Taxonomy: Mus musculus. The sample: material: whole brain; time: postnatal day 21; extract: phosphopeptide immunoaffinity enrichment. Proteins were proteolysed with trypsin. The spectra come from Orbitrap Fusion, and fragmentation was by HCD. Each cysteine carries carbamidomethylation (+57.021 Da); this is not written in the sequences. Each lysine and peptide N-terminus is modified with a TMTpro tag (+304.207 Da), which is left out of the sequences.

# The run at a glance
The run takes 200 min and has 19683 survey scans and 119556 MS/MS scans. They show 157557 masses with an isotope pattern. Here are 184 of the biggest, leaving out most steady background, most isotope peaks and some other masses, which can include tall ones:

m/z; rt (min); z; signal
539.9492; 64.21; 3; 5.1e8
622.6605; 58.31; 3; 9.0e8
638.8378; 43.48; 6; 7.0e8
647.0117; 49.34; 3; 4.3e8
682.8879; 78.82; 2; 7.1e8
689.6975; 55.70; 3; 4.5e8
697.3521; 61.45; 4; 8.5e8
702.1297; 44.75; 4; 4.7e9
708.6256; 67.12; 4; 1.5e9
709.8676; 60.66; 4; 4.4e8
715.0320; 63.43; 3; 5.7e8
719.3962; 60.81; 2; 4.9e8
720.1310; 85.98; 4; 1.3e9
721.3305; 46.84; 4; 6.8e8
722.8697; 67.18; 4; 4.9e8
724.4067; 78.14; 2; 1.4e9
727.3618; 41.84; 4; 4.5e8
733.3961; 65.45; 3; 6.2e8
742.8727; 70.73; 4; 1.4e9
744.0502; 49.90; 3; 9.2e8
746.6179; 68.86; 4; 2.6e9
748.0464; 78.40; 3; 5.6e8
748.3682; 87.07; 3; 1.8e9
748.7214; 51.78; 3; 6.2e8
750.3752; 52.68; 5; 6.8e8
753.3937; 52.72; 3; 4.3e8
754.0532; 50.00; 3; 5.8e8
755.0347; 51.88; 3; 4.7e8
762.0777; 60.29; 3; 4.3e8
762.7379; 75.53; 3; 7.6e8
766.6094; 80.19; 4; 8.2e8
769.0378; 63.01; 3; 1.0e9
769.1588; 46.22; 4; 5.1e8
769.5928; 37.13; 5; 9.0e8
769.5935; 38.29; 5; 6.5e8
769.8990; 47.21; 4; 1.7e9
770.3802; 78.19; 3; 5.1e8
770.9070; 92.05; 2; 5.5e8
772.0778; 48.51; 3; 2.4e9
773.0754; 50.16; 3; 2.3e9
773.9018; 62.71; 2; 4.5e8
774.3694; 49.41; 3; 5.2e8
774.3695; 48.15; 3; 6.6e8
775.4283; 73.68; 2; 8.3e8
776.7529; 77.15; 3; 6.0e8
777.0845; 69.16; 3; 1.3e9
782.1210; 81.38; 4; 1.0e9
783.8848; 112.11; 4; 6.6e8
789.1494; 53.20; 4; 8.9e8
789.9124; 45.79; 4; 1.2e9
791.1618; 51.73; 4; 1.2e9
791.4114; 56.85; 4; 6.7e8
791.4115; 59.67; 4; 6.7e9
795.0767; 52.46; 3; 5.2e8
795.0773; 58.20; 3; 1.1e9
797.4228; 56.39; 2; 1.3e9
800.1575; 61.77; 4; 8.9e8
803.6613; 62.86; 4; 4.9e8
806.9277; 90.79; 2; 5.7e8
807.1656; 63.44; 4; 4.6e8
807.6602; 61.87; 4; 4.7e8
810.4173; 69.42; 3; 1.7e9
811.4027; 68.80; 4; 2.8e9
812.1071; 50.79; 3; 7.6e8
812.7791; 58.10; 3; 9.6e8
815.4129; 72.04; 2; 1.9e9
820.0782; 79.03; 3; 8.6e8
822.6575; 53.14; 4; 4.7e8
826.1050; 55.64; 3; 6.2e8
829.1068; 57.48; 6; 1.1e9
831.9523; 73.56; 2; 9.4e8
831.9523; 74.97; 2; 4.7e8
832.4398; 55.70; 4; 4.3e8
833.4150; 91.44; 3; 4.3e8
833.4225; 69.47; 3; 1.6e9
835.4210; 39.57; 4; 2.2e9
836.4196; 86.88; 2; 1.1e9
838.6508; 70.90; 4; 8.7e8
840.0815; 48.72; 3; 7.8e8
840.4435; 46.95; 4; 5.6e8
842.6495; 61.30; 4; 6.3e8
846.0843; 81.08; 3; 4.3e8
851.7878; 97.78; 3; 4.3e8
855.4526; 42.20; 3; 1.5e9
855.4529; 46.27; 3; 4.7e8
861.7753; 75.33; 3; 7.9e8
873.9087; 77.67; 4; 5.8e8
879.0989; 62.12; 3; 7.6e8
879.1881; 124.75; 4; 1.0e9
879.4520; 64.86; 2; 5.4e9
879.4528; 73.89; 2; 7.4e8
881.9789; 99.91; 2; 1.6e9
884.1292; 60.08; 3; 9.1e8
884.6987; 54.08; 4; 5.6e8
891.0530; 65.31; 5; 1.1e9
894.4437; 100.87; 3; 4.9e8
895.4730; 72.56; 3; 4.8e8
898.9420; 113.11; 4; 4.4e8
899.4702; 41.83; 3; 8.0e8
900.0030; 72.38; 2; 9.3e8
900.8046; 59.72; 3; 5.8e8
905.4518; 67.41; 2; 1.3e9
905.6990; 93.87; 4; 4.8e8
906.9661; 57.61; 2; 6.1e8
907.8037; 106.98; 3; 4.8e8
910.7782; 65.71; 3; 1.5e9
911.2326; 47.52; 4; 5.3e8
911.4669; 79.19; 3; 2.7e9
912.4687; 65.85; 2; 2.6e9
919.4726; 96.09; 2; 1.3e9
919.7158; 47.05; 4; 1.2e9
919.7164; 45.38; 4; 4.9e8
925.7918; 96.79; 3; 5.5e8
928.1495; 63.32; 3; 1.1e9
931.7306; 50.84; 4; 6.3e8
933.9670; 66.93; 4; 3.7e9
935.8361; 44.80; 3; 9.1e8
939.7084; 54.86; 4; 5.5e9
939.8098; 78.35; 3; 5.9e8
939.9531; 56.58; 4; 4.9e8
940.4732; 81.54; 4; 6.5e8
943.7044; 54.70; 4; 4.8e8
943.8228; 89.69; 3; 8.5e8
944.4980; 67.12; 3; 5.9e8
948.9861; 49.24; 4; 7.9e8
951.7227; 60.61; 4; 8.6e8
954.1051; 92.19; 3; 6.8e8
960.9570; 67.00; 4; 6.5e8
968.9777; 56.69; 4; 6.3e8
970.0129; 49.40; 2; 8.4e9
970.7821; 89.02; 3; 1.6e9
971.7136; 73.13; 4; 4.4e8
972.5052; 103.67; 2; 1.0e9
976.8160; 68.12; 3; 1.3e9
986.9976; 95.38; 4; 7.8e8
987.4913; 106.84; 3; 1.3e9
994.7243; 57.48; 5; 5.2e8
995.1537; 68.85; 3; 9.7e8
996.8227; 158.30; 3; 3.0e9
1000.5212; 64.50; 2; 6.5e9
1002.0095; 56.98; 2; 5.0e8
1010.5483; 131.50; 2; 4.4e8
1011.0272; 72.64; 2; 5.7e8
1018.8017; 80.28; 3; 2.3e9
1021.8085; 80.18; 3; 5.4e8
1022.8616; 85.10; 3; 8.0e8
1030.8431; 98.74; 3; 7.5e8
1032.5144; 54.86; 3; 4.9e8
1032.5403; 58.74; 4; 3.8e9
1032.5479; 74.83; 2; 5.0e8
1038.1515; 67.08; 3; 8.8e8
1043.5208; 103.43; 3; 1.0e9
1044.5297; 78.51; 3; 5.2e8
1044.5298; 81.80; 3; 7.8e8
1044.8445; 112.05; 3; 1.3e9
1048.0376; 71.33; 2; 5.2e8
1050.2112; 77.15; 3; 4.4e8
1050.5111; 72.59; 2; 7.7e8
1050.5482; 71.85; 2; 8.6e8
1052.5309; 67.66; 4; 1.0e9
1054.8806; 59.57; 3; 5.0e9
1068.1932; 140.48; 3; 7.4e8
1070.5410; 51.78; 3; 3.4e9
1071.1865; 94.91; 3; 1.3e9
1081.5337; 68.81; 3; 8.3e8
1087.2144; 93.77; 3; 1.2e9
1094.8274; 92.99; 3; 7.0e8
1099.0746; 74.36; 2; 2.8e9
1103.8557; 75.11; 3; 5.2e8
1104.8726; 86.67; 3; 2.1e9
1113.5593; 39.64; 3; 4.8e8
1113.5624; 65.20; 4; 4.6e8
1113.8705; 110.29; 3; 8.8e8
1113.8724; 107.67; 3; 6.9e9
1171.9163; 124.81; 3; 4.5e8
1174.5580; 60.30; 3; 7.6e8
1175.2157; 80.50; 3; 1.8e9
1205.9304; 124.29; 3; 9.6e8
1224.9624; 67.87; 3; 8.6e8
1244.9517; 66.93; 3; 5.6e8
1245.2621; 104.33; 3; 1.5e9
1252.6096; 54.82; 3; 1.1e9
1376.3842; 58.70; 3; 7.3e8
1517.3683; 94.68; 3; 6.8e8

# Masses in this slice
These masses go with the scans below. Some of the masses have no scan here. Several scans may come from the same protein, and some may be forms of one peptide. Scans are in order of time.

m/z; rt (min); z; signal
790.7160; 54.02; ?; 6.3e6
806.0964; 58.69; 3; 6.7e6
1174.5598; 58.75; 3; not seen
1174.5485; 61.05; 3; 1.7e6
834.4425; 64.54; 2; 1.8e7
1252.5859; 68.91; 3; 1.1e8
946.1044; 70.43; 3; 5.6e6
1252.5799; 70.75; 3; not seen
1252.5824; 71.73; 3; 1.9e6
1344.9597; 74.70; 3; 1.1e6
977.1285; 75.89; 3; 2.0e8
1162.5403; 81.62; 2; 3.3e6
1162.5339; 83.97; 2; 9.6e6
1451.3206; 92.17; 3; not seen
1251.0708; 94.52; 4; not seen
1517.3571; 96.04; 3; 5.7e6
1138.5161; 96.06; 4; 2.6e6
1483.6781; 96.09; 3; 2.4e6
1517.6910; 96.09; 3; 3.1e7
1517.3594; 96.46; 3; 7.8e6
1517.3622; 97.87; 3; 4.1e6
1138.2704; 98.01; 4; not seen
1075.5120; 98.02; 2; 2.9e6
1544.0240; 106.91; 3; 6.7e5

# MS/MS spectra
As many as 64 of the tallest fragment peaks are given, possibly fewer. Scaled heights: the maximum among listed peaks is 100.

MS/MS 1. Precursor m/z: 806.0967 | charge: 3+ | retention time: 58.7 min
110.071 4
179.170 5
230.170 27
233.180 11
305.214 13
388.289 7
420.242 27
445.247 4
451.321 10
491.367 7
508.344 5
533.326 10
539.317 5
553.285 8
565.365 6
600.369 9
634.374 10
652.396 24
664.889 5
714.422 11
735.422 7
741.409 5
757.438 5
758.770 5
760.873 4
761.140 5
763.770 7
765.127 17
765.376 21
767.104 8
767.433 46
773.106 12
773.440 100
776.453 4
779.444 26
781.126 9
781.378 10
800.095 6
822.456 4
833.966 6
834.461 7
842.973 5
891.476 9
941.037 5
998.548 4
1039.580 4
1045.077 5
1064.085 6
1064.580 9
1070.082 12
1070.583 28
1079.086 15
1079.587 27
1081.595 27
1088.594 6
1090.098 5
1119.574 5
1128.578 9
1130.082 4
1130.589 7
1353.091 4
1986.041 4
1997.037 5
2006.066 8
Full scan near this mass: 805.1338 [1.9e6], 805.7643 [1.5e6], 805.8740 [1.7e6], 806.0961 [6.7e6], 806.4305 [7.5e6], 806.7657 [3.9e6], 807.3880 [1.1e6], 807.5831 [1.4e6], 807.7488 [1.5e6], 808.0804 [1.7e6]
Assignment: DLTTSS[Phospho]VEKDSGGK
Conf.: highly likely, 90%
Other contenders: DLTTS[Phospho]SVEKDSGGK (less likely, 10%)
Ions assigned (best match): 451.321: y1 +K; 508.344: y2 +G; 565.365: y3 +G; 652.396: y4 +S; 600.369: y6++ +KD; 664.889: y7++ +E; 714.422: y8++ +V; 1997.037: y13; 420.242: b1 +D; 533.326: b2 +L; 634.374: b3 +T; 735.422: b4 +T; 822.456: b5 +S; 842.973: y11-H3PO4++; 891.476: b6-H3PO4; 776.453: b9-H3PO4++; 833.966: b10-H3PO4++; 773.440: precursor-H3PO4+++; 800.095: precursor-H2O+++; 305.214: cleaved tag; 834.461: b10-H3PO4++ M+1

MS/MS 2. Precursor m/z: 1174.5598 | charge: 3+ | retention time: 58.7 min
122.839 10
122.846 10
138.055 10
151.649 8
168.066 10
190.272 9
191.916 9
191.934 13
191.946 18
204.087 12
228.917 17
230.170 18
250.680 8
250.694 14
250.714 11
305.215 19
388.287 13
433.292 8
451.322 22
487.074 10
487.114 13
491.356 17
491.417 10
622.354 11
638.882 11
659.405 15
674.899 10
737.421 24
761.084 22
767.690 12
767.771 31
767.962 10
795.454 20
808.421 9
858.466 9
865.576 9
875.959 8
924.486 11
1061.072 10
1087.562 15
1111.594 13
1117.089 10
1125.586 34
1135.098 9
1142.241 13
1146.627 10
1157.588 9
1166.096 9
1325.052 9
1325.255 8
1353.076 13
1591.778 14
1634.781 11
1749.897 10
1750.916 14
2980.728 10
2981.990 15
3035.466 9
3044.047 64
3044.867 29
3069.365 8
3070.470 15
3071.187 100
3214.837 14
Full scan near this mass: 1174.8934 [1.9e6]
Assignment: QKPENAAGS[Phospho]PDEEDYDYESQEK
Conf.: highly likely, 85%
Other contenders: -
Ions assigned: 451.322: y1 +K; 795.454: y4 +SQE; 1087.562: y6 +YE; 865.576: b2 +QK; 433.292: b2++; 638.882: b6++; 737.421: b9-H3PO4++; 305.215: cleaved tag

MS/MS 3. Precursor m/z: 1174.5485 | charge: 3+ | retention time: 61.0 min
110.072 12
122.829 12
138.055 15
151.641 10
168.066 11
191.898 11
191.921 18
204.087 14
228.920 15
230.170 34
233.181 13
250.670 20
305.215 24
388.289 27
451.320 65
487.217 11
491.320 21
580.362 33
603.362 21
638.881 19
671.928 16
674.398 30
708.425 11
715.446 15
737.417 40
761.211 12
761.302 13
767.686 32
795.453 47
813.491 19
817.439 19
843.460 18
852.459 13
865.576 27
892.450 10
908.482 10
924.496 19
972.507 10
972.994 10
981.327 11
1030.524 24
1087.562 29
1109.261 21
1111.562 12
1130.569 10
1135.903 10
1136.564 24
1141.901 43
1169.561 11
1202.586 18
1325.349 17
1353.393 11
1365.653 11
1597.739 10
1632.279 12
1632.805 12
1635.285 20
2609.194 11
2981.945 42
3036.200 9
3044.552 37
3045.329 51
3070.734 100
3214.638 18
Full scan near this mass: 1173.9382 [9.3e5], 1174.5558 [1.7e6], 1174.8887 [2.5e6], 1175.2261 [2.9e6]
The same precursor as scan 2, but 2 min later. The peaks in common include that scan's b2, b6++, y1, y4 and y6.
Assignment: QKPENAAGS[Phospho]PDEEDYDYESQEK
Conf.: almost certain, 99%
Other contenders: -
Ions assigned: 451.320: y1 +K; 580.362: y2 +E; 708.425: y3 +Q; 795.453: y4 +S; 924.496: y5 +E; 1087.562: y6 +Y; 1202.586: y7 +D; 1365.653: y8 +Y; 865.576: b2 +QK; 603.362: b5++ +PEN; 638.881: b6++ +A; 674.398: b7++ +A; 892.450: b11++; 737.417: b9-H3PO4++; 843.460: b11-H3PO4++; 972.507: b13-H3PO4++; 1141.901: precursor-H3PO4+++; 305.215: cleaved tag

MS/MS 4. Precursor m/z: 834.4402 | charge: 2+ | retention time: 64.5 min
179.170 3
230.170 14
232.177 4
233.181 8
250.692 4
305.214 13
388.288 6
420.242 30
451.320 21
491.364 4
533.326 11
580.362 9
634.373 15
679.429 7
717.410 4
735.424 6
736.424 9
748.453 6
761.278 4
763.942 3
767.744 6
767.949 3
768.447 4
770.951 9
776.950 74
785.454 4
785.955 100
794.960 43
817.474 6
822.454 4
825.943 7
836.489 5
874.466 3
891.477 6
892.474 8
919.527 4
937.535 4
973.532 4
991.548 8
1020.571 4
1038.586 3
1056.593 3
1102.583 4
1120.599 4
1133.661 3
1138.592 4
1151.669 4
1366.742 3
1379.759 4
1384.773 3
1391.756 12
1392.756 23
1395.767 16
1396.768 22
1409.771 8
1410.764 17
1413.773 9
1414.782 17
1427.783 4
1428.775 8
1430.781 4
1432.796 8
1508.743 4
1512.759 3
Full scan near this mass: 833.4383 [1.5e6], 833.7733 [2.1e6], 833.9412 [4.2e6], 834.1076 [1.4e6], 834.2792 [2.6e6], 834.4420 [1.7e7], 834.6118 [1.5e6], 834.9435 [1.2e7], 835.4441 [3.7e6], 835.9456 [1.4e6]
Compared with scan 1, this peptide measures about 748.40 Da lighter. Recurring here: scan 1's b1, b2, b3, b4, b5 and y1.
Assignment: DLTTSS[Phospho]VEK
Conf.: almost certain, 98%
Other contenders: -
Ions assigned: 451.320: y1 +K; 580.362: y2 +E; 679.429: y3 +V; 420.242: b1 +D; 533.326: b2 +L; 634.373: b3 +T; 735.424: b4 +T; 822.454: b5 +S; 748.453: y4-H3PO4; 717.410: b4-H2O; 891.477: b6-H3PO4; 785.454: precursor-H3PO4++; 305.214: cleaved tag

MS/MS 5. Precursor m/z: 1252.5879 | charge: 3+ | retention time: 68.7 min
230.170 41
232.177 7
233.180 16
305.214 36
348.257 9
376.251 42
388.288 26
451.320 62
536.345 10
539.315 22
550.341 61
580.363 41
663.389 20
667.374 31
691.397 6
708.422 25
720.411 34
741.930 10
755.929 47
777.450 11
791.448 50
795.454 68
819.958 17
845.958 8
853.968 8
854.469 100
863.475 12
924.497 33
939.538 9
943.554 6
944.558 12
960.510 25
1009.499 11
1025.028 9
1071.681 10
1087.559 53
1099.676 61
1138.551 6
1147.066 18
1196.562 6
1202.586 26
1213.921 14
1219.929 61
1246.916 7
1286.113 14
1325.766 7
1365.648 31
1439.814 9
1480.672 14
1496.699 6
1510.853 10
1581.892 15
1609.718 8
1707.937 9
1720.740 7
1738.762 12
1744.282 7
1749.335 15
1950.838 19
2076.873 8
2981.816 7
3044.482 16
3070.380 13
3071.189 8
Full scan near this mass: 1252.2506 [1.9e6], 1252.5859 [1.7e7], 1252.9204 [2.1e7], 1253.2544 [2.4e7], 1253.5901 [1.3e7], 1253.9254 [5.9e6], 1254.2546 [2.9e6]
Relative to scan 2, the neutral mass is about 234.08 Da heavier. The peaks in common include scan 2's y1, y4 and y6. Shifted by that mass, divided by the ion's charge: scan 2's b2 to 1099.676 (b4 here), b2++ to 550.341 (b4++ here), b6++ to 755.929 (b8++ here).
Assignment: AYQKPENAAGS[Phospho]PDEEDYDYESQEK
Conf.: almost certain, 99%
Other contenders: -
Ions assigned: 451.320: y1 +K; 580.363: y2 +E; 708.422: y3 +Q; 795.454: y4 +S; 924.497: y5 +E; 1087.559: y6 +Y; 1202.586: y7 +D; 1365.648: y8 +Y; 1480.672: y9 +D; 1609.718: y10 +E; 1738.762: y11 +E; 1950.838: y13 +PD; 376.251: b1 +A; 539.315: b2 +Y; 667.374: b3 +Q; 1099.676: b4 +K; 550.341: b4++; 1325.766: b6 +PE; 663.389: b6++; 1439.814: b7 +N; 720.411: b7++; 1510.853: b8 +A; 755.929: b8++; 1581.892: b9 +A; 791.448: b9++; 819.958: b10++ +G; 1009.499: b13++ +S[Phospho]PD; 691.397: y3-NH3; 777.450: y4-H2O; 1720.740: y11-H2O; 2076.873: y15-H3PO4; 1707.937: b11-H3PO4; 854.469: b11-H3PO4++; 960.510: b13-H3PO4++; 1025.028: b14-H3PO4++; 1147.066: b16-H3PO4++; 1286.113: b18-H3PO4++; 348.257: a1; 1071.681: a4; 1219.929: precursor-H3PO4+++; 1246.916: precursor-NH3+++; 305.214: cleaved tag

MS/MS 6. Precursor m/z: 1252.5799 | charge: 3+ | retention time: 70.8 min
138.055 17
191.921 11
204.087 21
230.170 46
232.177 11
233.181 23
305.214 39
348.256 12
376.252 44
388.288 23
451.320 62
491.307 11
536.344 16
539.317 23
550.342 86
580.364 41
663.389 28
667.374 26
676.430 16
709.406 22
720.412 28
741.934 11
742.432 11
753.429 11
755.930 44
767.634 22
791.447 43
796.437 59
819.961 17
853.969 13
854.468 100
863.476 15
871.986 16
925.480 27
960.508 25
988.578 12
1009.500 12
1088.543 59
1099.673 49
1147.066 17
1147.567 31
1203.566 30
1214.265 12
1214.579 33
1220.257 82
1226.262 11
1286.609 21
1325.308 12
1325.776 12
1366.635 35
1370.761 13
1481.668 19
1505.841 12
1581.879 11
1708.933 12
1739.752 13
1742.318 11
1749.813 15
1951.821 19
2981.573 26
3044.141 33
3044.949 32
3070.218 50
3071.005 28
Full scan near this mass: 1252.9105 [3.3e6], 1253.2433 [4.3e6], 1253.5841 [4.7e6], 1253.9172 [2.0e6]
The same precursor as scan 5, but 2 min later. Shared peaks include that scan's b7++, b8++, b9, b9++, b10++, b13++, y1 and y2.
Assignment: AYQKPENAAGS[Phospho]PDEEDYDYESQEK
Conf.: almost certain, 98%
Other contenders: -
Ions assigned: 451.320: y1 +K; 580.364: y2 +E; 376.252: b1 +A; 539.317: b2 +Y; 667.374: b3 +Q; 1099.673: b4 +K; 550.342: b4++; 1325.776: b6 +PE; 663.389: b6++; 720.412: b7++ +N; 755.930: b8++ +A; 1581.879: b9 +A; 791.447: b9++; 819.961: b10++ +G; 1009.500: b13++ +S[Phospho]PD; 854.468: b11-H3PO4++; 960.508: b13-H3PO4++; 1147.066: b16-H3PO4++; 348.256: a1; 305.214: cleaved tag; 1147.567: b16-H3PO4++ M+1

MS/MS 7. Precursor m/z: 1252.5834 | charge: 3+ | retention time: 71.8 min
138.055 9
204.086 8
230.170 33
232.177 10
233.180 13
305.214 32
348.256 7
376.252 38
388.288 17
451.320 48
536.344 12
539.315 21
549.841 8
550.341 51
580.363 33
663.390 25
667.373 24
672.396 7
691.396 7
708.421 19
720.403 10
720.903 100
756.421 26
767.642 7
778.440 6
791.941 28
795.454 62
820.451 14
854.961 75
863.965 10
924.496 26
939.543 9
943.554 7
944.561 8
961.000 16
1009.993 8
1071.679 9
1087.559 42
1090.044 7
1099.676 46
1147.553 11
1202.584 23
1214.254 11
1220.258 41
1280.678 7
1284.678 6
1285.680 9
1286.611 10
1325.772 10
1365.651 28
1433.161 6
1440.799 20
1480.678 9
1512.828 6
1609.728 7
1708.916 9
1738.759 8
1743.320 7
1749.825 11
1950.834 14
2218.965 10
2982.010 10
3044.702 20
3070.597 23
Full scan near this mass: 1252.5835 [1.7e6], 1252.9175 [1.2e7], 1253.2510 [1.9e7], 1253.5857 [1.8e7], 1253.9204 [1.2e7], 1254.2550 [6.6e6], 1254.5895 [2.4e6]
Same precursor as scan 6. The peaks in common include that scan's b3, b4, b4++, b6, b6++, b7++, y1 and y2.
Assignment: AYQKPENAAGS[Phospho]PDEEDYDYESQEK
Conf.: almost certain, 99%
Other contenders: -
Ions assigned: 451.320: y1 +K; 580.363: y2 +E; 708.421: y3 +Q; 795.454: y4 +S; 924.496: y5 +E; 1087.559: y6 +Y; 1202.584: y7 +D; 1365.651: y8 +Y; 1480.678: y9 +D; 1609.728: y10 +E; 1738.759: y11 +E; 1950.834: y13 +PD; 376.252: b1 +A; 539.315: b2 +Y; 667.373: b3 +Q; 1099.676: b4 +K; 550.341: b4++; 1325.772: b6 +PE; 663.390: b6++; 720.403: b7++ +N; 691.396: y3-NH3; 2218.965: y17-H3PO4; 348.256: a1; 1071.679: a4; 305.214: cleaved tag

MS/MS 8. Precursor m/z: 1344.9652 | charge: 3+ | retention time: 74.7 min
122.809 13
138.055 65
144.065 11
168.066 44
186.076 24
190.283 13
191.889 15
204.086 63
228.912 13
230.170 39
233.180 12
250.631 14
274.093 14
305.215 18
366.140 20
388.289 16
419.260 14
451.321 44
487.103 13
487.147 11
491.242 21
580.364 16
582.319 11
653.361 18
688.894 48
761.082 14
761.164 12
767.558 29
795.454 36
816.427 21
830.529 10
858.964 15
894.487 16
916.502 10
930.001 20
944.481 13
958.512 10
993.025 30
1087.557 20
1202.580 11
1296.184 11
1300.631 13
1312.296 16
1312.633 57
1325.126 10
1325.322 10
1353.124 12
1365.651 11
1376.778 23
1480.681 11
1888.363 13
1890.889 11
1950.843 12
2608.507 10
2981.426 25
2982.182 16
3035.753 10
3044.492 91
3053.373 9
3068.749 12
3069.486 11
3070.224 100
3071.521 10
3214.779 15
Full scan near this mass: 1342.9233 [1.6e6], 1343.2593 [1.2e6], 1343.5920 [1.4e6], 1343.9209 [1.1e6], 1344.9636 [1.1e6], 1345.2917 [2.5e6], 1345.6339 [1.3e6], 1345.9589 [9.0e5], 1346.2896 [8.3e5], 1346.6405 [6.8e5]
Compared with scan 5, this peptide measures about 277.13 Da heavier. Recurring here: that scan's y1, y2, y4, y6, y7, y8, y9 and y13. Shifted by that mass, divided by the ion's charge: that scan's b4 to 1376.778 (b6 here), b4++ to 688.894 (b6++ here), b7++ to 858.964 (b9++ here), b8++ to 894.487 (b10++ here), b9++ to 930.001 (b11++ here).
Assignment: NYAYQKPENAAGS[Phospho]PDEEDYDYESQEK
Conf.: almost certain, 99%
Other contenders: -
Ions assigned: 451.321: y1 +K; 580.364: y2 +E; 795.454: y4 +SQ; 1087.557: y6 +YE; 1202.580: y7 +D; 1365.651: y8 +Y; 1480.681: y9 +D; 1950.843: y13; 419.260: b1 +N; 582.319: b2 +Y; 653.361: b3 +A; 816.427: b4 +Y; 944.481: b5 +Q; 1376.778: b6 +K; 688.894: b6++; 858.964: b9++ +PEN; 894.487: b10++ +A; 930.001: b11++ +A; 958.512: b12++ +G; 993.025: b13-H3PO4++; 1312.296: precursor-H3PO4+++; 305.215: cleaved tag; 1312.633: precursor-H3PO4+++ M+1

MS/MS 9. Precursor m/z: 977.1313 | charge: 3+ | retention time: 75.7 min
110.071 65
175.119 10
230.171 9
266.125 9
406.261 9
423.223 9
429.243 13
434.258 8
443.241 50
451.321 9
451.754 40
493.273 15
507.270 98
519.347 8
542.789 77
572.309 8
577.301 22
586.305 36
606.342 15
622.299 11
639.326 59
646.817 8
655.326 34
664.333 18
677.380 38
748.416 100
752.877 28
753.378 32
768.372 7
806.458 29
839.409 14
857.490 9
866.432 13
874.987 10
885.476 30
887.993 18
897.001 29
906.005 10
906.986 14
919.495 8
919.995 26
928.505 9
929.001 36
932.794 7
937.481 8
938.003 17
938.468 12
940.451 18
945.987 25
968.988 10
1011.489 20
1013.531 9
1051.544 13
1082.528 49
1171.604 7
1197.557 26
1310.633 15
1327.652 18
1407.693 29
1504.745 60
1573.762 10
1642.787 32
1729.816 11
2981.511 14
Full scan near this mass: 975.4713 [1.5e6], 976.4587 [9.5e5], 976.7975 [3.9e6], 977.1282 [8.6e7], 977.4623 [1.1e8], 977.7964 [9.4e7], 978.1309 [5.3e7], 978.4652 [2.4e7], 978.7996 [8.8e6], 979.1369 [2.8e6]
Assignment: ETAAAHQASSS[Phospho]PPIDAATAEPYGFR
Conf.: highly likely, 85%
Other contenders: ETAAAHQASS[Phospho]SPPIDAATAEPYGFR (less likely, 10%)
Ions assigned (best match): 175.119: y1 +R; 639.326: y5; 768.372: y6 +E; 839.409: y7 +A; 940.451: y8 +T; 1011.489: y9 +A; 1082.528: y10 +A; 1197.557: y11 +D; 1310.633: y12 +I; 1407.693: y13 +P; 1504.745: y14 +P; 752.877: y14++; 434.258: b1 +E; 606.342: b3 +TA; 677.380: b4 +A; 748.416: b5 +A; 885.476: b6 +H; 443.241: b6++; 1013.531: b7 +Q; 507.270: b7++; 542.789: b8++ +A; 1171.604: b9 +S; 586.305: b9++; 622.299: y5-NH3; 646.817: y12-H2O++; 1573.762: y15-H3PO4; 577.301: b9-H2O++; 1327.652: b11-H3PO4; 664.333: b11-H3PO4++; 406.261: a1; 266.125: HQ internal; 423.223: PPID internal; 110.071: immonium H; 753.378: y14++ M+1

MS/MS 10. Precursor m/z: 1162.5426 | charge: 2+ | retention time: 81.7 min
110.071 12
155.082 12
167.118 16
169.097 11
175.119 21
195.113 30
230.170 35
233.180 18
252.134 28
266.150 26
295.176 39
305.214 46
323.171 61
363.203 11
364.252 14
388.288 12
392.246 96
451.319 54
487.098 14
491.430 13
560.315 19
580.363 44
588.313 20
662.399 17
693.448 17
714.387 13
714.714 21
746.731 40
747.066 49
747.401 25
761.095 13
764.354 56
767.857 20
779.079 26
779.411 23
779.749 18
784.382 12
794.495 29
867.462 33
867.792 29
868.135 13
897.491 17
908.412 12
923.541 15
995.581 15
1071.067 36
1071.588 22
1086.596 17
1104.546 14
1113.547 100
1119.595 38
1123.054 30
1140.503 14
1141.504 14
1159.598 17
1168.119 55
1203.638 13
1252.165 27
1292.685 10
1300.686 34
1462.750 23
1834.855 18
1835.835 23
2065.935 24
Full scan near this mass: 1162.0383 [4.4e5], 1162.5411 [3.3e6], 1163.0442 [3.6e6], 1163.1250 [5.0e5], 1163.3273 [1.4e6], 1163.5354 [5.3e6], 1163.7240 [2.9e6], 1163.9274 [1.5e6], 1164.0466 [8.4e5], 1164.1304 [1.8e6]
Assignment: SPCDSGYS[Phospho]YETIEK
Conf.: highly likely, 95%
Other contenders: -
Ions assigned: 451.319: y1 +K; 580.363: y2 +E; 693.448: y3 +I; 794.495: y4 +T; 923.541: y5 +E; 1086.596: y6 +Y; 392.246: b1 +S; 764.354: b4 +PCD; 908.412: b6 +SG; 1462.750: y10-H3PO4; 1834.855: y13-H3PO4; 1140.503: b8-H3PO4; 364.252: a1; 1113.547: precursor-H3PO4++; 305.214: cleaved tag; 1141.504: b8-H3PO4 M+1

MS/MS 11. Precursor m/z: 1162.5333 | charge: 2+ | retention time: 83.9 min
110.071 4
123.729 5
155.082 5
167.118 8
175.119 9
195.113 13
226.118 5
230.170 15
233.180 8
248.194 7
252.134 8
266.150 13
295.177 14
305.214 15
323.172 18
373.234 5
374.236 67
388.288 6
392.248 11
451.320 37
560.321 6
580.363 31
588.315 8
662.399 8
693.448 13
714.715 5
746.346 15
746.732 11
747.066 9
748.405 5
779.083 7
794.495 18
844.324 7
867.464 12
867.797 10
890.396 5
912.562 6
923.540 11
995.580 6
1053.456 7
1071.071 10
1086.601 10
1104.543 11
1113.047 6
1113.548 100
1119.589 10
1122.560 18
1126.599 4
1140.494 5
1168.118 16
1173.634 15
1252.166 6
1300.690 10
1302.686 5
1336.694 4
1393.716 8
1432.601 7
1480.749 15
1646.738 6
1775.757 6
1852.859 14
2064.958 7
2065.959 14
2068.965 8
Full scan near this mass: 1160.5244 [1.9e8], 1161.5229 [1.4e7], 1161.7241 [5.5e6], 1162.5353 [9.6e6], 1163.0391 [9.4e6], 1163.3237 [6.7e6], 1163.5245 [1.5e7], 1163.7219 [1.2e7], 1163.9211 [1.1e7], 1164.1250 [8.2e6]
Same precursor as scan 10, but 2 min later. A modification may sit on another residue here, which would move the fragments between the two sites. Recurring here: scan 10's y1, y2, y3, y4, y5 and y6.
Assignment: S[Phospho]PCDSGYSYETIEK
Conf.: almost certain, 99%
Other contenders: -
Ions assigned: 451.320: y1 +K; 580.363: y2 +E; 693.448: y3 +I; 794.495: y4 +T; 923.540: y5 +E; 1086.601: y6 +Y; 1173.634: y7 +S; 1336.694: y8 +Y; 1393.716: y9 +G; 1480.749: y10 +S; 1852.859: y13 +PCD; 844.324: b4; 746.346: b4-H3PO4; 890.396: b6-H3PO4; 1053.456: b7-H3PO4; 1140.494: b8-H3PO4; 1432.601: b10-H3PO4; 1646.738: b12-H3PO4; 1113.548: precursor-H3PO4++; 305.214: cleaved tag

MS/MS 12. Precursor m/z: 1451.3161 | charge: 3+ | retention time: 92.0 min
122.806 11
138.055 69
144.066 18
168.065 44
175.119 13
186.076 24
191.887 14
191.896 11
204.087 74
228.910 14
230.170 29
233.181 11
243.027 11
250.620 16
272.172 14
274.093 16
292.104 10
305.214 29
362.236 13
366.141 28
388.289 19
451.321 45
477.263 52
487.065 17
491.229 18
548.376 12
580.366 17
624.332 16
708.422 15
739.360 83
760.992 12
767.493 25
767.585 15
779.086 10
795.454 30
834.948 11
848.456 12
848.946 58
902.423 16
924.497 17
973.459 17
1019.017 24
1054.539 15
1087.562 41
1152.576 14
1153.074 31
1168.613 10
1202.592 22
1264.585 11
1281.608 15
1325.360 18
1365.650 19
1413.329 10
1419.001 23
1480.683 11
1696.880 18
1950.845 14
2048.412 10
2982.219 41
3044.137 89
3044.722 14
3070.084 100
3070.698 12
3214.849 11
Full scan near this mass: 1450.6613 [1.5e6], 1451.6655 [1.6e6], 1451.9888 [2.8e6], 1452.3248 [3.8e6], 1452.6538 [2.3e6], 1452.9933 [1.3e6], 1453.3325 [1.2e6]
Compared with scan 8, this peptide measures about 319.05 Da heavier. Shared peaks include that scan's y1, y2, y4, y6, y7, y8, y9 and y13.
Assignment: GDFNYAYQKPENAAGS[Phospho]PDEEDYDYESQEK
Conf.: highly likely, 95%
Other contenders: -
Ions assigned: 451.321: y1 +K; 580.366: y2 +E; 708.422: y3 +Q; 795.454: y4 +S; 924.497: y5 +E; 1087.562: y6 +Y; 1202.592: y7 +D; 1365.650: y8 +Y; 1480.683: y9 +D; 1950.845: y13; 362.236: b1 +G; 477.263: b2 +D; 624.332: b3 +F; 848.456: b9++; 1152.576: b16-H3PO4++; 305.214: cleaved tag; 1153.074: b16-H3PO4++ M+1

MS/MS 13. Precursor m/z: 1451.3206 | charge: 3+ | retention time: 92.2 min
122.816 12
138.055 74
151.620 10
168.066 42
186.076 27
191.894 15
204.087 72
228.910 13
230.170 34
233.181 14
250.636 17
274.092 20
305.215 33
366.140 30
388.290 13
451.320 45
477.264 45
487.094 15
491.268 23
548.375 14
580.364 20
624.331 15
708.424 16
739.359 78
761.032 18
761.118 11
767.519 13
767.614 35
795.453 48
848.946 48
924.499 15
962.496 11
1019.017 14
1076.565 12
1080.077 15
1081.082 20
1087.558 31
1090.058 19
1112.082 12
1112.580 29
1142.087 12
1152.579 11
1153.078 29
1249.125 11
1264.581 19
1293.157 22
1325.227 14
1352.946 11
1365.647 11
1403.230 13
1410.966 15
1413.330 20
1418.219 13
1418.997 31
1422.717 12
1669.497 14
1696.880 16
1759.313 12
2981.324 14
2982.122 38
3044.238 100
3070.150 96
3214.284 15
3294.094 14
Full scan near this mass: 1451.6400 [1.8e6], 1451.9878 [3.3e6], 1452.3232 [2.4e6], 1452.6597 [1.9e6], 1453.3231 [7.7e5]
The same precursor as scan 12 and at about the same time. The peaks in common include that scan's b3, y1, y2, y3, y4, y5, y6 and y8.
Assignment: GDFNYAYQKPENAAGS[Phospho]PDEEDYDYESQEK
Conf.: about even, 60%
Other contenders: GDFNY[Phospho]AYQKPENAAGSPDEEDYDYESQEK (less likely, 25%); GDFNYAY[Phospho]QKPENAAGSPDEEDYDYESQEK (less likely, 5%)
Ions assigned (best match): 451.320: y1 +K; 580.364: y2 +E; 708.424: y3 +Q; 795.453: y4 +S; 924.499: y5 +E; 1087.558: y6 +Y; 1365.647: y8 +YD; 477.264: b2 +GD; 624.331: b3 +F; 1152.579: b16-H3PO4++; 305.215: cleaved tag; 1153.078: b16-H3PO4++ M+1

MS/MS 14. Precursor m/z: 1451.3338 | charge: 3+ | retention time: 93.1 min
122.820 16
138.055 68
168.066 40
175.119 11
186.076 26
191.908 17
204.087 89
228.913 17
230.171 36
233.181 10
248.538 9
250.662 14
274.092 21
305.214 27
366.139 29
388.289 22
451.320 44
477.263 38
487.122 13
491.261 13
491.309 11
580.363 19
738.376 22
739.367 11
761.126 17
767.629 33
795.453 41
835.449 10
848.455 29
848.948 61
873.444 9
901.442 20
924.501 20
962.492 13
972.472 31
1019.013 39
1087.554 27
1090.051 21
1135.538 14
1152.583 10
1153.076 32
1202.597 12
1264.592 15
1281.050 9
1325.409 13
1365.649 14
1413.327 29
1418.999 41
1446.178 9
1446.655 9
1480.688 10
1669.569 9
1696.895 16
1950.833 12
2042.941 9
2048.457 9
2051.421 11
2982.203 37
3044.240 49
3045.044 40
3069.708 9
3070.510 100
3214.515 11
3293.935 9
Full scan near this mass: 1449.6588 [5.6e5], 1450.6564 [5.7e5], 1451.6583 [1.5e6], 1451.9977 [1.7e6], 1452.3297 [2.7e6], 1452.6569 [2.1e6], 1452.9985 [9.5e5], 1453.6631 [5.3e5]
The same precursor as scan 12. The peaks in common include scan 12's y2, y4, y5, y6, y7, y8, y9 and y13.
Assignment: GDFNYAYQKPENAAGS[Phospho]PDEEDYDYESQEK
Conf.: almost certain, 99%
Other contenders: -
Ions assigned: 451.320: y1 +K; 580.363: y2 +E; 795.453: y4 +SQ; 924.501: y5 +E; 1087.554: y6 +Y; 1202.597: y7 +D; 1365.649: y8 +Y; 1480.688: y9 +D; 1950.833: y13; 477.263: b2 +GD; 738.376: b4 +FN; 901.442: b5 +Y; 972.472: b6 +A; 1135.538: b7 +Y; 848.455: b9++ +QK; 1152.583: b16-H3PO4++; 873.444: a5; 305.214: cleaved tag

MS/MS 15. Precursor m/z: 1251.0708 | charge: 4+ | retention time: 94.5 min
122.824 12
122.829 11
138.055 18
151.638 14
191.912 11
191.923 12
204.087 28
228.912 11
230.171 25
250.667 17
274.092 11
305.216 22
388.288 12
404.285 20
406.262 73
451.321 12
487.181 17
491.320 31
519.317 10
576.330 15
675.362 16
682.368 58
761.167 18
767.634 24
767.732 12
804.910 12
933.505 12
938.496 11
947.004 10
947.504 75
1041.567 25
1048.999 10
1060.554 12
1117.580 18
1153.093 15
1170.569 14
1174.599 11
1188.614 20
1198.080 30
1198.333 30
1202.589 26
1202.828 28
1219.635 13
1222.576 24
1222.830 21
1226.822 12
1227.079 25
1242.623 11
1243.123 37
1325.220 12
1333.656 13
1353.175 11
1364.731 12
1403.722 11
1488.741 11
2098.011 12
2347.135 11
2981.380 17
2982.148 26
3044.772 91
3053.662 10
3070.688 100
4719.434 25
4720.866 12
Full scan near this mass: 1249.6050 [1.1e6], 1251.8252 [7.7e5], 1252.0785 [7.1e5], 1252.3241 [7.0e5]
Assignment: TPGDFNYAYQKPENAAGSPDEEDY[Phospho]DY[Phospho]ESQEKTIR selected as M+1
Conf.: less likely, 35%
Other contenders: TPGDFNYAYQKPENAAGS[Phospho]PDEEDYDY[Phospho]ESQEKTIR selected as M+1 (less likely, 5%); TPGDFNYAYQKPENAAGS[Phospho]PDEEDYDYES[Phospho]QEKTIR selected as M+1 (less likely, 5%); TPGDFNYAYQKPENAAGSPDEEDY[Phospho]DYES[Phospho]QEKTIR selected as M+1 (less likely, 5%)
Ions assigned (best match): 406.262: b1 +T; 675.362: b4 +PGD; 1170.569: b8; 1333.656: b9 +Y; 947.504: b11++ +QK; 1060.554: b13++ +PE; 1117.580: b14++ +N; 1153.093: b15++ +A; 1188.614: b16++ +A; 938.496: b11-H2O++; 305.216: cleaved tag

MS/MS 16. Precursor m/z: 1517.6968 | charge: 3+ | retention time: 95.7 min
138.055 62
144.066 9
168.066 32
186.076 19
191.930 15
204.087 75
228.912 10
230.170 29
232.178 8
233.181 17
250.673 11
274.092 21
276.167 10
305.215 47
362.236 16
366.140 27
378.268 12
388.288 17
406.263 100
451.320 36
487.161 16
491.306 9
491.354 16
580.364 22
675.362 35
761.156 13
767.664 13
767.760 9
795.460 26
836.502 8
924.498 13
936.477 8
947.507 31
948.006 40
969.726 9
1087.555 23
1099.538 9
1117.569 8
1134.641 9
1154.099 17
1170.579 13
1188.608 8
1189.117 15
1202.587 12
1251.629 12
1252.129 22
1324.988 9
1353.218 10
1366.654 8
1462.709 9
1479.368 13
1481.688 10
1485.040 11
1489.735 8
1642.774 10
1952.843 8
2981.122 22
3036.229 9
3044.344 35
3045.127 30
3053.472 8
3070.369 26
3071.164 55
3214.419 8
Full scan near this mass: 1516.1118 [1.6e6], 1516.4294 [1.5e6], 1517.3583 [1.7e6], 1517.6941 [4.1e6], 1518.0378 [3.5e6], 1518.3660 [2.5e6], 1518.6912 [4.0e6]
Assignment: TPGDFNYAYQKPENAAGS[Phospho]PDEEDYDYESQEK selected as M+1
Conf.: highly likely, 95%
Other contenders: -
Ions assigned: 451.320: y1 +K; 580.364: y2 +E; 795.460: y4 +SQ; 924.498: y5 +E; 1087.555: y6 +Y; 1202.587: y7 +D; 406.263: b1 +T; 675.362: b4 +PGD; 936.477: b6 +FN; 1099.538: b7 +Y; 1170.579: b8 +A; 947.507: b11++ +YQK; 1117.569: b14++ +PEN; 1188.608: b16++ +AA; 3070.369: b22; 1251.629: b18-H3PO4++; 378.268: a1; 305.215: cleaved tag; 948.006: b11++ M+1; 1189.117: b16++ M+1; 1252.129: b18-H3PO4++ M+1

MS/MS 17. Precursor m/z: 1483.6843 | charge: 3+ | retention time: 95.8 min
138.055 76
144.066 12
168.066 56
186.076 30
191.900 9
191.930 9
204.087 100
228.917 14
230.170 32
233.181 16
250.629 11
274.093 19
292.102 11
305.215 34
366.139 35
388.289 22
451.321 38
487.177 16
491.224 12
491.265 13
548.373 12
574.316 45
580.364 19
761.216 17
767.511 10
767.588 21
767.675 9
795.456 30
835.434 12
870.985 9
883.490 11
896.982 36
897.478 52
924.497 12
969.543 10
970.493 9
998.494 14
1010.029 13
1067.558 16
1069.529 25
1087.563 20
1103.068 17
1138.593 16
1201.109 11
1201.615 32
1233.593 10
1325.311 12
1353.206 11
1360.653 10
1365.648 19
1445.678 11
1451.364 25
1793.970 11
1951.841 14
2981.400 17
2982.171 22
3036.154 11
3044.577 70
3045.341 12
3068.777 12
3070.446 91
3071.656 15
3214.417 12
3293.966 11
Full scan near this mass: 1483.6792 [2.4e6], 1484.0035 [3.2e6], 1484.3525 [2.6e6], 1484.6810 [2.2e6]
Against scan 14, this peptide measures about 97.05 Da heavier. The peaks in common include that scan's y1, y2, y4, y5, y6 and y8. Moved by the same mass, divided by the ion's charge: that scan's b2 to 574.316 (b3 here), b4 to 835.434 (b5 here), b5 to 998.494 (b6 here), b6 to 1069.529 (b7 here), b9++ to 896.982 (b10++ here).
Assignment: PGDFNYAYQKPENAAGS[Phospho]PDEEDYDYESQEK
Conf.: highly likely, 90%
Other contenders: -
Ions assigned: 451.321: y1 +K; 580.364: y2 +E; 795.456: y4 +SQ; 924.497: y5 +E; 1087.563: y6 +Y; 1365.648: y8 +YD; 574.316: b3 +PGD; 835.434: b5 +FN; 998.494: b6 +Y; 1069.529: b7 +A; 1360.653: b9 +YQ; 896.982: b10++ +K; 1010.029: b12++ +PE; 1201.109: b17-H3PO4++; 970.493: a6; 305.215: cleaved tag; 897.478: b10++ M+1; 1201.615: b17-H3PO4++ M+1

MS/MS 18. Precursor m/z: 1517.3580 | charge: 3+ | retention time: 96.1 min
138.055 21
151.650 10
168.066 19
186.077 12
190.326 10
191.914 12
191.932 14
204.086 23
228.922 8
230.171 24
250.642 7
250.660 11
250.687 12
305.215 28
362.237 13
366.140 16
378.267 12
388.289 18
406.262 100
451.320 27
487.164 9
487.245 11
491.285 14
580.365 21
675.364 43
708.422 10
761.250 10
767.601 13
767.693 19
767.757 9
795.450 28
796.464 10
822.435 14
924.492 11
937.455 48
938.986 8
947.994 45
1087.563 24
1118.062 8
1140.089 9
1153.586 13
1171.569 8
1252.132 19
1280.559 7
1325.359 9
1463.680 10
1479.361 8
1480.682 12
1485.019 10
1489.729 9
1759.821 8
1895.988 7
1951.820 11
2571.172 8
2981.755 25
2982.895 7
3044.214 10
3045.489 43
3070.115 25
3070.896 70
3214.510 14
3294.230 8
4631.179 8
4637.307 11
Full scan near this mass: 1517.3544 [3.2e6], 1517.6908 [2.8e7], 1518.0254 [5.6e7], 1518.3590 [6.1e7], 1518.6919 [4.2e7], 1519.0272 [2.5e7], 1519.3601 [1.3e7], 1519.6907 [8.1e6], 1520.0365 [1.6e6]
Assignment: TPGDFNY[Phospho]AYQKPENAAGSPDEEDYDYESQEK
Conf.: about even, 45%
Other contenders: TPGDFNYAYQKPENAAGS[Phospho]PDEEDYDYESQEK (less likely, 35%); TPGDFNYAY[Phospho]QKPENAAGSPDEEDYDYESQEK (less likely, 10%)
Ions assigned (best match): 451.320: y1 +K; 580.365: y2 +E; 708.422: y3 +Q; 795.450: y4 +S; 924.492: y5 +E; 1087.563: y6 +Y; 1480.682: y9 +DYD; 406.262: b1 +T; 675.364: b4 +PGD; 822.435: b5 +F; 1280.559: y20-NH3++; 378.267: a1; 305.215: cleaved tag

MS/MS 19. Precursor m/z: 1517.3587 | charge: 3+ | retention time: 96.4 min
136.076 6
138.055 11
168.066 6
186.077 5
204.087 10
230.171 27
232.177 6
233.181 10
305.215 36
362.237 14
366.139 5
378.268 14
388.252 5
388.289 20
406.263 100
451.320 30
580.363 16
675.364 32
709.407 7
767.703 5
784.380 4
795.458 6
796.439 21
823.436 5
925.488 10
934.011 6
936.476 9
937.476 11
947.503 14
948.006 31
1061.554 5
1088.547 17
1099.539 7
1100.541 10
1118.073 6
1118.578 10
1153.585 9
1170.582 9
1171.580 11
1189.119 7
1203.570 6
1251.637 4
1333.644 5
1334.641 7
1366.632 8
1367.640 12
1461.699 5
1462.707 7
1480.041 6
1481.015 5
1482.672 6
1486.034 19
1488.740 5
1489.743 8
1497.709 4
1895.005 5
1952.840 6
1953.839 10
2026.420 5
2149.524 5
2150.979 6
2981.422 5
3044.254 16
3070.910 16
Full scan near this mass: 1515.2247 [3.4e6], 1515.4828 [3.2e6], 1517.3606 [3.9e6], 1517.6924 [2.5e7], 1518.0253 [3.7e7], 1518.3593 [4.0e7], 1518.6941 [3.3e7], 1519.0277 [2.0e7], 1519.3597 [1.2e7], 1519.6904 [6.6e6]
Against scan 17, the neutral mass is about 101.02 Da heavier. Recurring here: scan 17's y1, y2 and y4. Shifted by that mass, divided by the ion's charge: scan 17's b5 to 936.476 (b6 here), b6 to 1099.539 (b7 here), b9 to 1461.699 (b10 here), b10++ to 947.503 (b11++ here).
Assignment: TPGDFNYAYQKPENAAGS[Phospho]PDEEDYDYESQEK
Conf.: more likely than not, 75%
Other contenders: TPGDFNYAYQKPENAAGSPDEEDY[Phospho]DYESQEK (less likely, 5%); TPGDFNYAYQKPENAAGSPDEEDYDY[Phospho]ESQEK (less likely, 5%)
Ions assigned (best match): 451.320: y1 +K; 580.363: y2 +E; 795.458: y4 +SQ; 406.263: b1 +T; 675.364: b4 +PGD; 936.476: b6 +FN; 1099.539: b7 +Y; 1170.582: b8 +A; 1333.644: b9 +Y; 1461.699: b10 +Q; 947.503: b11++ +K; 1251.637: b18-H3PO4++; 378.268: a1; 136.076: immonium Y; 305.215: cleaved tag; 948.006: b11++ M+1; 1171.580: b8 M+1; 1334.641: b9 M+1; 1462.707: b10 M+1

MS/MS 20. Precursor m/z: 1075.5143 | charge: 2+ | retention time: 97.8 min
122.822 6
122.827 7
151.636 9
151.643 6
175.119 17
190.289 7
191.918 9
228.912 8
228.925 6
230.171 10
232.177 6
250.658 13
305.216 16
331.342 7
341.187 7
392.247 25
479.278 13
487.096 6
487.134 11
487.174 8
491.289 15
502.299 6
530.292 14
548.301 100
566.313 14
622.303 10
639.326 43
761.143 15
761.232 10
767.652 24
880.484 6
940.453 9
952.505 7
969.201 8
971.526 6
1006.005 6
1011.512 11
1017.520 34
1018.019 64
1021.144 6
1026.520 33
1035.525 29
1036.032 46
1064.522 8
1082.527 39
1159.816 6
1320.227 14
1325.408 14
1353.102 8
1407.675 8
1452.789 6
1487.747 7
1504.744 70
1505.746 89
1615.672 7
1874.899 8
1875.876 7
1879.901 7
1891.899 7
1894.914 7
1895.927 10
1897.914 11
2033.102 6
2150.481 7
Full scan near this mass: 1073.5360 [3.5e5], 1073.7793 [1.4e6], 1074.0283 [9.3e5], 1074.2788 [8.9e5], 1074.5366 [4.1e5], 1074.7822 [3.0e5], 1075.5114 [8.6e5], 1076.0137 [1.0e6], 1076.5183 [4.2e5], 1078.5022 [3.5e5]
Compared with scan 9, this peptide measures about 779.36 Da lighter. The peaks in common include scan 9's y1, y5, y8, y10 and y14. Shifted by that mass: scan 9's b9 to 392.247 (b1 here).
Assignment: SSS[Phospho]PPIDAATAEPYGFR
Conf.: almost certain, 99%
Other contenders: -
Ions assigned: 175.119: y1 +R; 639.326: y5; 940.453: y8 +TAE; 1082.527: y10 +AA; 1504.744: y14; 392.247: b1 +S; 479.278: b2 +S; 622.303: y5-NH3; 1064.522: y10-H2O; 548.301: b3-H3PO4; 1026.520: precursor-H3PO4++; 305.216: cleaved tag; 1505.746: y14 M+1

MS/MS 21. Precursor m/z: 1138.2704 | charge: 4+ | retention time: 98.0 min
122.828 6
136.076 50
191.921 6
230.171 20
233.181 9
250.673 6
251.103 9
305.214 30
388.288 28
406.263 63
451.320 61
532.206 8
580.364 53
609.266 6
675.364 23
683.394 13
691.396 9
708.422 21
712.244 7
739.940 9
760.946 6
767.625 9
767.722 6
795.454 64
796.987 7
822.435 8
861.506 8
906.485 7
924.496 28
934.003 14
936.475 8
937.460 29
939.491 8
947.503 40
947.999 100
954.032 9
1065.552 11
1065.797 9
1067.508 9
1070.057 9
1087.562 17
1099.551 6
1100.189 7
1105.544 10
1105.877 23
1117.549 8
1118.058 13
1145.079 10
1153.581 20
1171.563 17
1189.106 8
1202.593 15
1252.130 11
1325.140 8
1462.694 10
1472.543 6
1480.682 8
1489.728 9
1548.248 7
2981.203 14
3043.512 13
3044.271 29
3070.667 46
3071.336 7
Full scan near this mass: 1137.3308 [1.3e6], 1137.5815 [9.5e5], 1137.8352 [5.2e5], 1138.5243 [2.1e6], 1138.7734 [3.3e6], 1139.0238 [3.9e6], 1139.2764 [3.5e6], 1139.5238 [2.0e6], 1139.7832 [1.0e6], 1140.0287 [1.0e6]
Compared with scan 17, the neutral mass is about 101.02 Da heavier. Recurring here: that scan's y1, y2, y4, y5 and y6. Shifted by that mass, divided by the ion's charge: scan 17's b5 to 936.475 (b6 here), b10++ to 947.503 (b11++ here).
Assignment: TPGDFNYAYQKPENAAGS[Phospho]PDEEDYDYESQEK
Conf.: highly likely, 90%
Other contenders: -
Ions assigned: 451.320: y1 +K; 580.364: y2 +E; 708.422: y3 +Q; 795.454: y4 +S; 924.496: y5 +E; 1087.562: y6 +Y; 1202.593: y7 +D; 1480.682: y9 +DY; 406.263: b1 +T; 675.364: b4 +PGD; 822.435: b5 +F; 936.475: b6 +N; 947.503: b11++; 691.396: y3-NH3; 906.485: y5-H2O; 136.076: immonium Y; 305.214: cleaved tag

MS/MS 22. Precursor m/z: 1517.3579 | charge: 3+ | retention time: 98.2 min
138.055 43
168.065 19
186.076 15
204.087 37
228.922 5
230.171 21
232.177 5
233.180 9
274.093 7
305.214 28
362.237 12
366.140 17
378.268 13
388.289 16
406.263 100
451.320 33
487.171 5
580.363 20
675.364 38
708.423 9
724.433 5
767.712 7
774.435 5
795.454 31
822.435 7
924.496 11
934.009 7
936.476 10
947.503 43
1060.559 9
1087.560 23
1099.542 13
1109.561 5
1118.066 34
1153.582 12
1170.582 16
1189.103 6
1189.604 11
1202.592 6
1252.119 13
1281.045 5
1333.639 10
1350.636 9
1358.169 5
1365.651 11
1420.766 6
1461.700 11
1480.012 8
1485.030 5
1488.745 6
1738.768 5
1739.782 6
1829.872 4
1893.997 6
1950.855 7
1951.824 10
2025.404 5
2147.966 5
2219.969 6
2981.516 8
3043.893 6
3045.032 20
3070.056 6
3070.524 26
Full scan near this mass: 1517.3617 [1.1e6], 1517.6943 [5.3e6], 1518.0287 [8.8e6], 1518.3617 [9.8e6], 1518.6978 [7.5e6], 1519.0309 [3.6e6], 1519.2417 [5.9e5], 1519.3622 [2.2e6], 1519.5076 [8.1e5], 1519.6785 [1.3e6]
The same neutral mass as scan 21, in a different charge state and at about the same time. Recurring here: scan 21's b11++, y1, y2, y3, y4, y5, y6 and y7.
Assignment: TPGDFNYAYQKPENAAGS[Phospho]PDEEDYDYESQEK
Conf.: almost certain, 99%
Other contenders: -
Ions assigned: 451.320: y1 +K; 580.363: y2 +E; 708.423: y3 +Q; 795.454: y4 +S; 924.496: y5 +E; 1087.560: y6 +Y; 1202.592: y7 +D; 1365.651: y8 +Y; 1738.768: y11 +EED; 1950.855: y13 +PD; 406.263: b1 +T; 675.364: b4 +PGD; 822.435: b5 +F; 936.476: b6 +N; 1099.542: b7 +Y; 1170.582: b8 +A; 1333.639: b9 +Y; 1461.700: b10 +Q; 1893.997: b11 +K; 947.503: b11++; 1060.559: b13++ +PE; 378.268: a1; 724.433: YQK internal; 305.214: cleaved tag; 1739.782: y11 M+1

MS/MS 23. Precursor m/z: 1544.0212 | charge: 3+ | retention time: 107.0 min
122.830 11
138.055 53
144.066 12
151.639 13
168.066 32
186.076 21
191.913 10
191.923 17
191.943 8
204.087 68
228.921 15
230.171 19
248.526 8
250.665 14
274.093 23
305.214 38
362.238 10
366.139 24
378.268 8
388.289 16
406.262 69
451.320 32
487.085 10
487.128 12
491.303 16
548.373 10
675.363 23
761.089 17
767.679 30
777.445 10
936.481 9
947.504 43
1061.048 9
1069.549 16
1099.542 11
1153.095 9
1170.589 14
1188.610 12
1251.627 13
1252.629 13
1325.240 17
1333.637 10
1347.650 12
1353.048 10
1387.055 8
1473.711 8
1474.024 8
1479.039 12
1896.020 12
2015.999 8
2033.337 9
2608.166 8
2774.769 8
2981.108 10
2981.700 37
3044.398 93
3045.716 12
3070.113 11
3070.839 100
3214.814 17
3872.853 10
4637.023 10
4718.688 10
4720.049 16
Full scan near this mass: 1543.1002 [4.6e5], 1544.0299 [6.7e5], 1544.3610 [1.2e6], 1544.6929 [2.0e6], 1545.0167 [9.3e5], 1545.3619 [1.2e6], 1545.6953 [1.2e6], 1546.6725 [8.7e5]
Relative to scan 21, this peptide measures about 79.99 Da heavier. The peaks in common include scan 21's b1, b4, b6, b11++ and y1.
Assignment: TPGDFNYAYQKPENAAGS[Phospho]PDEEDYDYES[Phospho]QEK
Conf.: highly likely, 90%
Other contenders: -
Ions assigned: 451.320: y1 +K; 406.262: b1 +T; 675.363: b4 +PGD; 936.481: b6 +FN; 1099.542: b7 +Y; 1333.637: b9 +AY; 947.504: b11++ +QK; 1153.095: b15++; 1188.610: b16++ +A; 777.445: y4-H3PO4; 1069.549: y6-H3PO4; 1347.650: y8-H3PO4; 1251.627: b18-H3PO4++; 378.268: a1; 305.214: cleaved tag

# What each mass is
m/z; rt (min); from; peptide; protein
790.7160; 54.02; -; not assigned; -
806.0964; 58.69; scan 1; DLTTSS[Phospho]VEKDSGGK (site uncertain); Map1b
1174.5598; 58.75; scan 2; QKPENAAGS[Phospho]PDEEDYDYESQEK; Map1b
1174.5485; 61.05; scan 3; QKPENAAGS[Phospho]PDEEDYDYESQEK; Map1b
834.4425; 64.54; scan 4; DLTTSS[Phospho]VEK; Map1b
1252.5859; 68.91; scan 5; AYQKPENAAGS[Phospho]PDEEDYDYESQEK; Map1b
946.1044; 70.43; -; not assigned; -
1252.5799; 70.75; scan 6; AYQKPENAAGS[Phospho]PDEEDYDYESQEK; Map1b
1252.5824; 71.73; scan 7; AYQKPENAAGS[Phospho]PDEEDYDYESQEK; Map1b
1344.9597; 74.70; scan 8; NYAYQKPENAAGS[Phospho]PDEEDYDYESQEK; Map1b
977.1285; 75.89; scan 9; ETAAAHQASSS[Phospho]PPIDAATAEPYGFR (site uncertain); Map1b
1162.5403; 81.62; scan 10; SPCDSGYS[Phospho]YETIEK; Map1b
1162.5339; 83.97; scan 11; S[Phospho]PCDSGYSYETIEK; Map1b
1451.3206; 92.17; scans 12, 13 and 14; GDFNYAYQKPENAAGS[Phospho]PDEEDYDYESQEK; Map1b
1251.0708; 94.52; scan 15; TPGDFNYAYQKPENAAGSPDEEDY[Phospho]DY[Phospho]ESQEKTIR selected as M+1 (only a guess); Map1b, if the peptide is right
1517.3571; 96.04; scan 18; TPGDFNY[Phospho]AYQKPENAAGSPDEEDYDYESQEK (site uncertain); Map1b
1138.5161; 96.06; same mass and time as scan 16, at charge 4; TPGDFNYAYQKPENAAGS[Phospho]PDEEDYDYESQEK selected as M+1; Map1b
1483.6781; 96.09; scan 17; PGDFNYAYQKPENAAGS[Phospho]PDEEDYDYESQEK; Map1b
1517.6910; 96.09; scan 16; TPGDFNYAYQKPENAAGS[Phospho]PDEEDYDYESQEK selected as M+1; Map1b
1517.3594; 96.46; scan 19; TPGDFNYAYQKPENAAGS[Phospho]PDEEDYDYESQEK (site uncertain); Map1b
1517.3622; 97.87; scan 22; TPGDFNYAYQKPENAAGS[Phospho]PDEEDYDYESQEK; Map1b
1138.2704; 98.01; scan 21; TPGDFNYAYQKPENAAGS[Phospho]PDEEDYDYESQEK; Map1b
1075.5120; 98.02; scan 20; SSS[Phospho]PPIDAATAEPYGFR; Map1b
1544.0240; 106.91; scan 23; TPGDFNYAYQKPENAAGS[Phospho]PDEEDYDYES[Phospho]QEK; Map1b

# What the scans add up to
- Scans 1, 2, 3, 4, 5, 6, 7, 8, 9, 10, 11, 12, 13, 14, 16, 17, 18, 19, 20, 21, 22 and 23: 11 peptides of Microtubule-associated protein 1B (Map1b, P14873). These scans cover residues 1805-1829, 1846-1890 and 1911-1924 of its 2464 residues. Scan 15 may belong here too.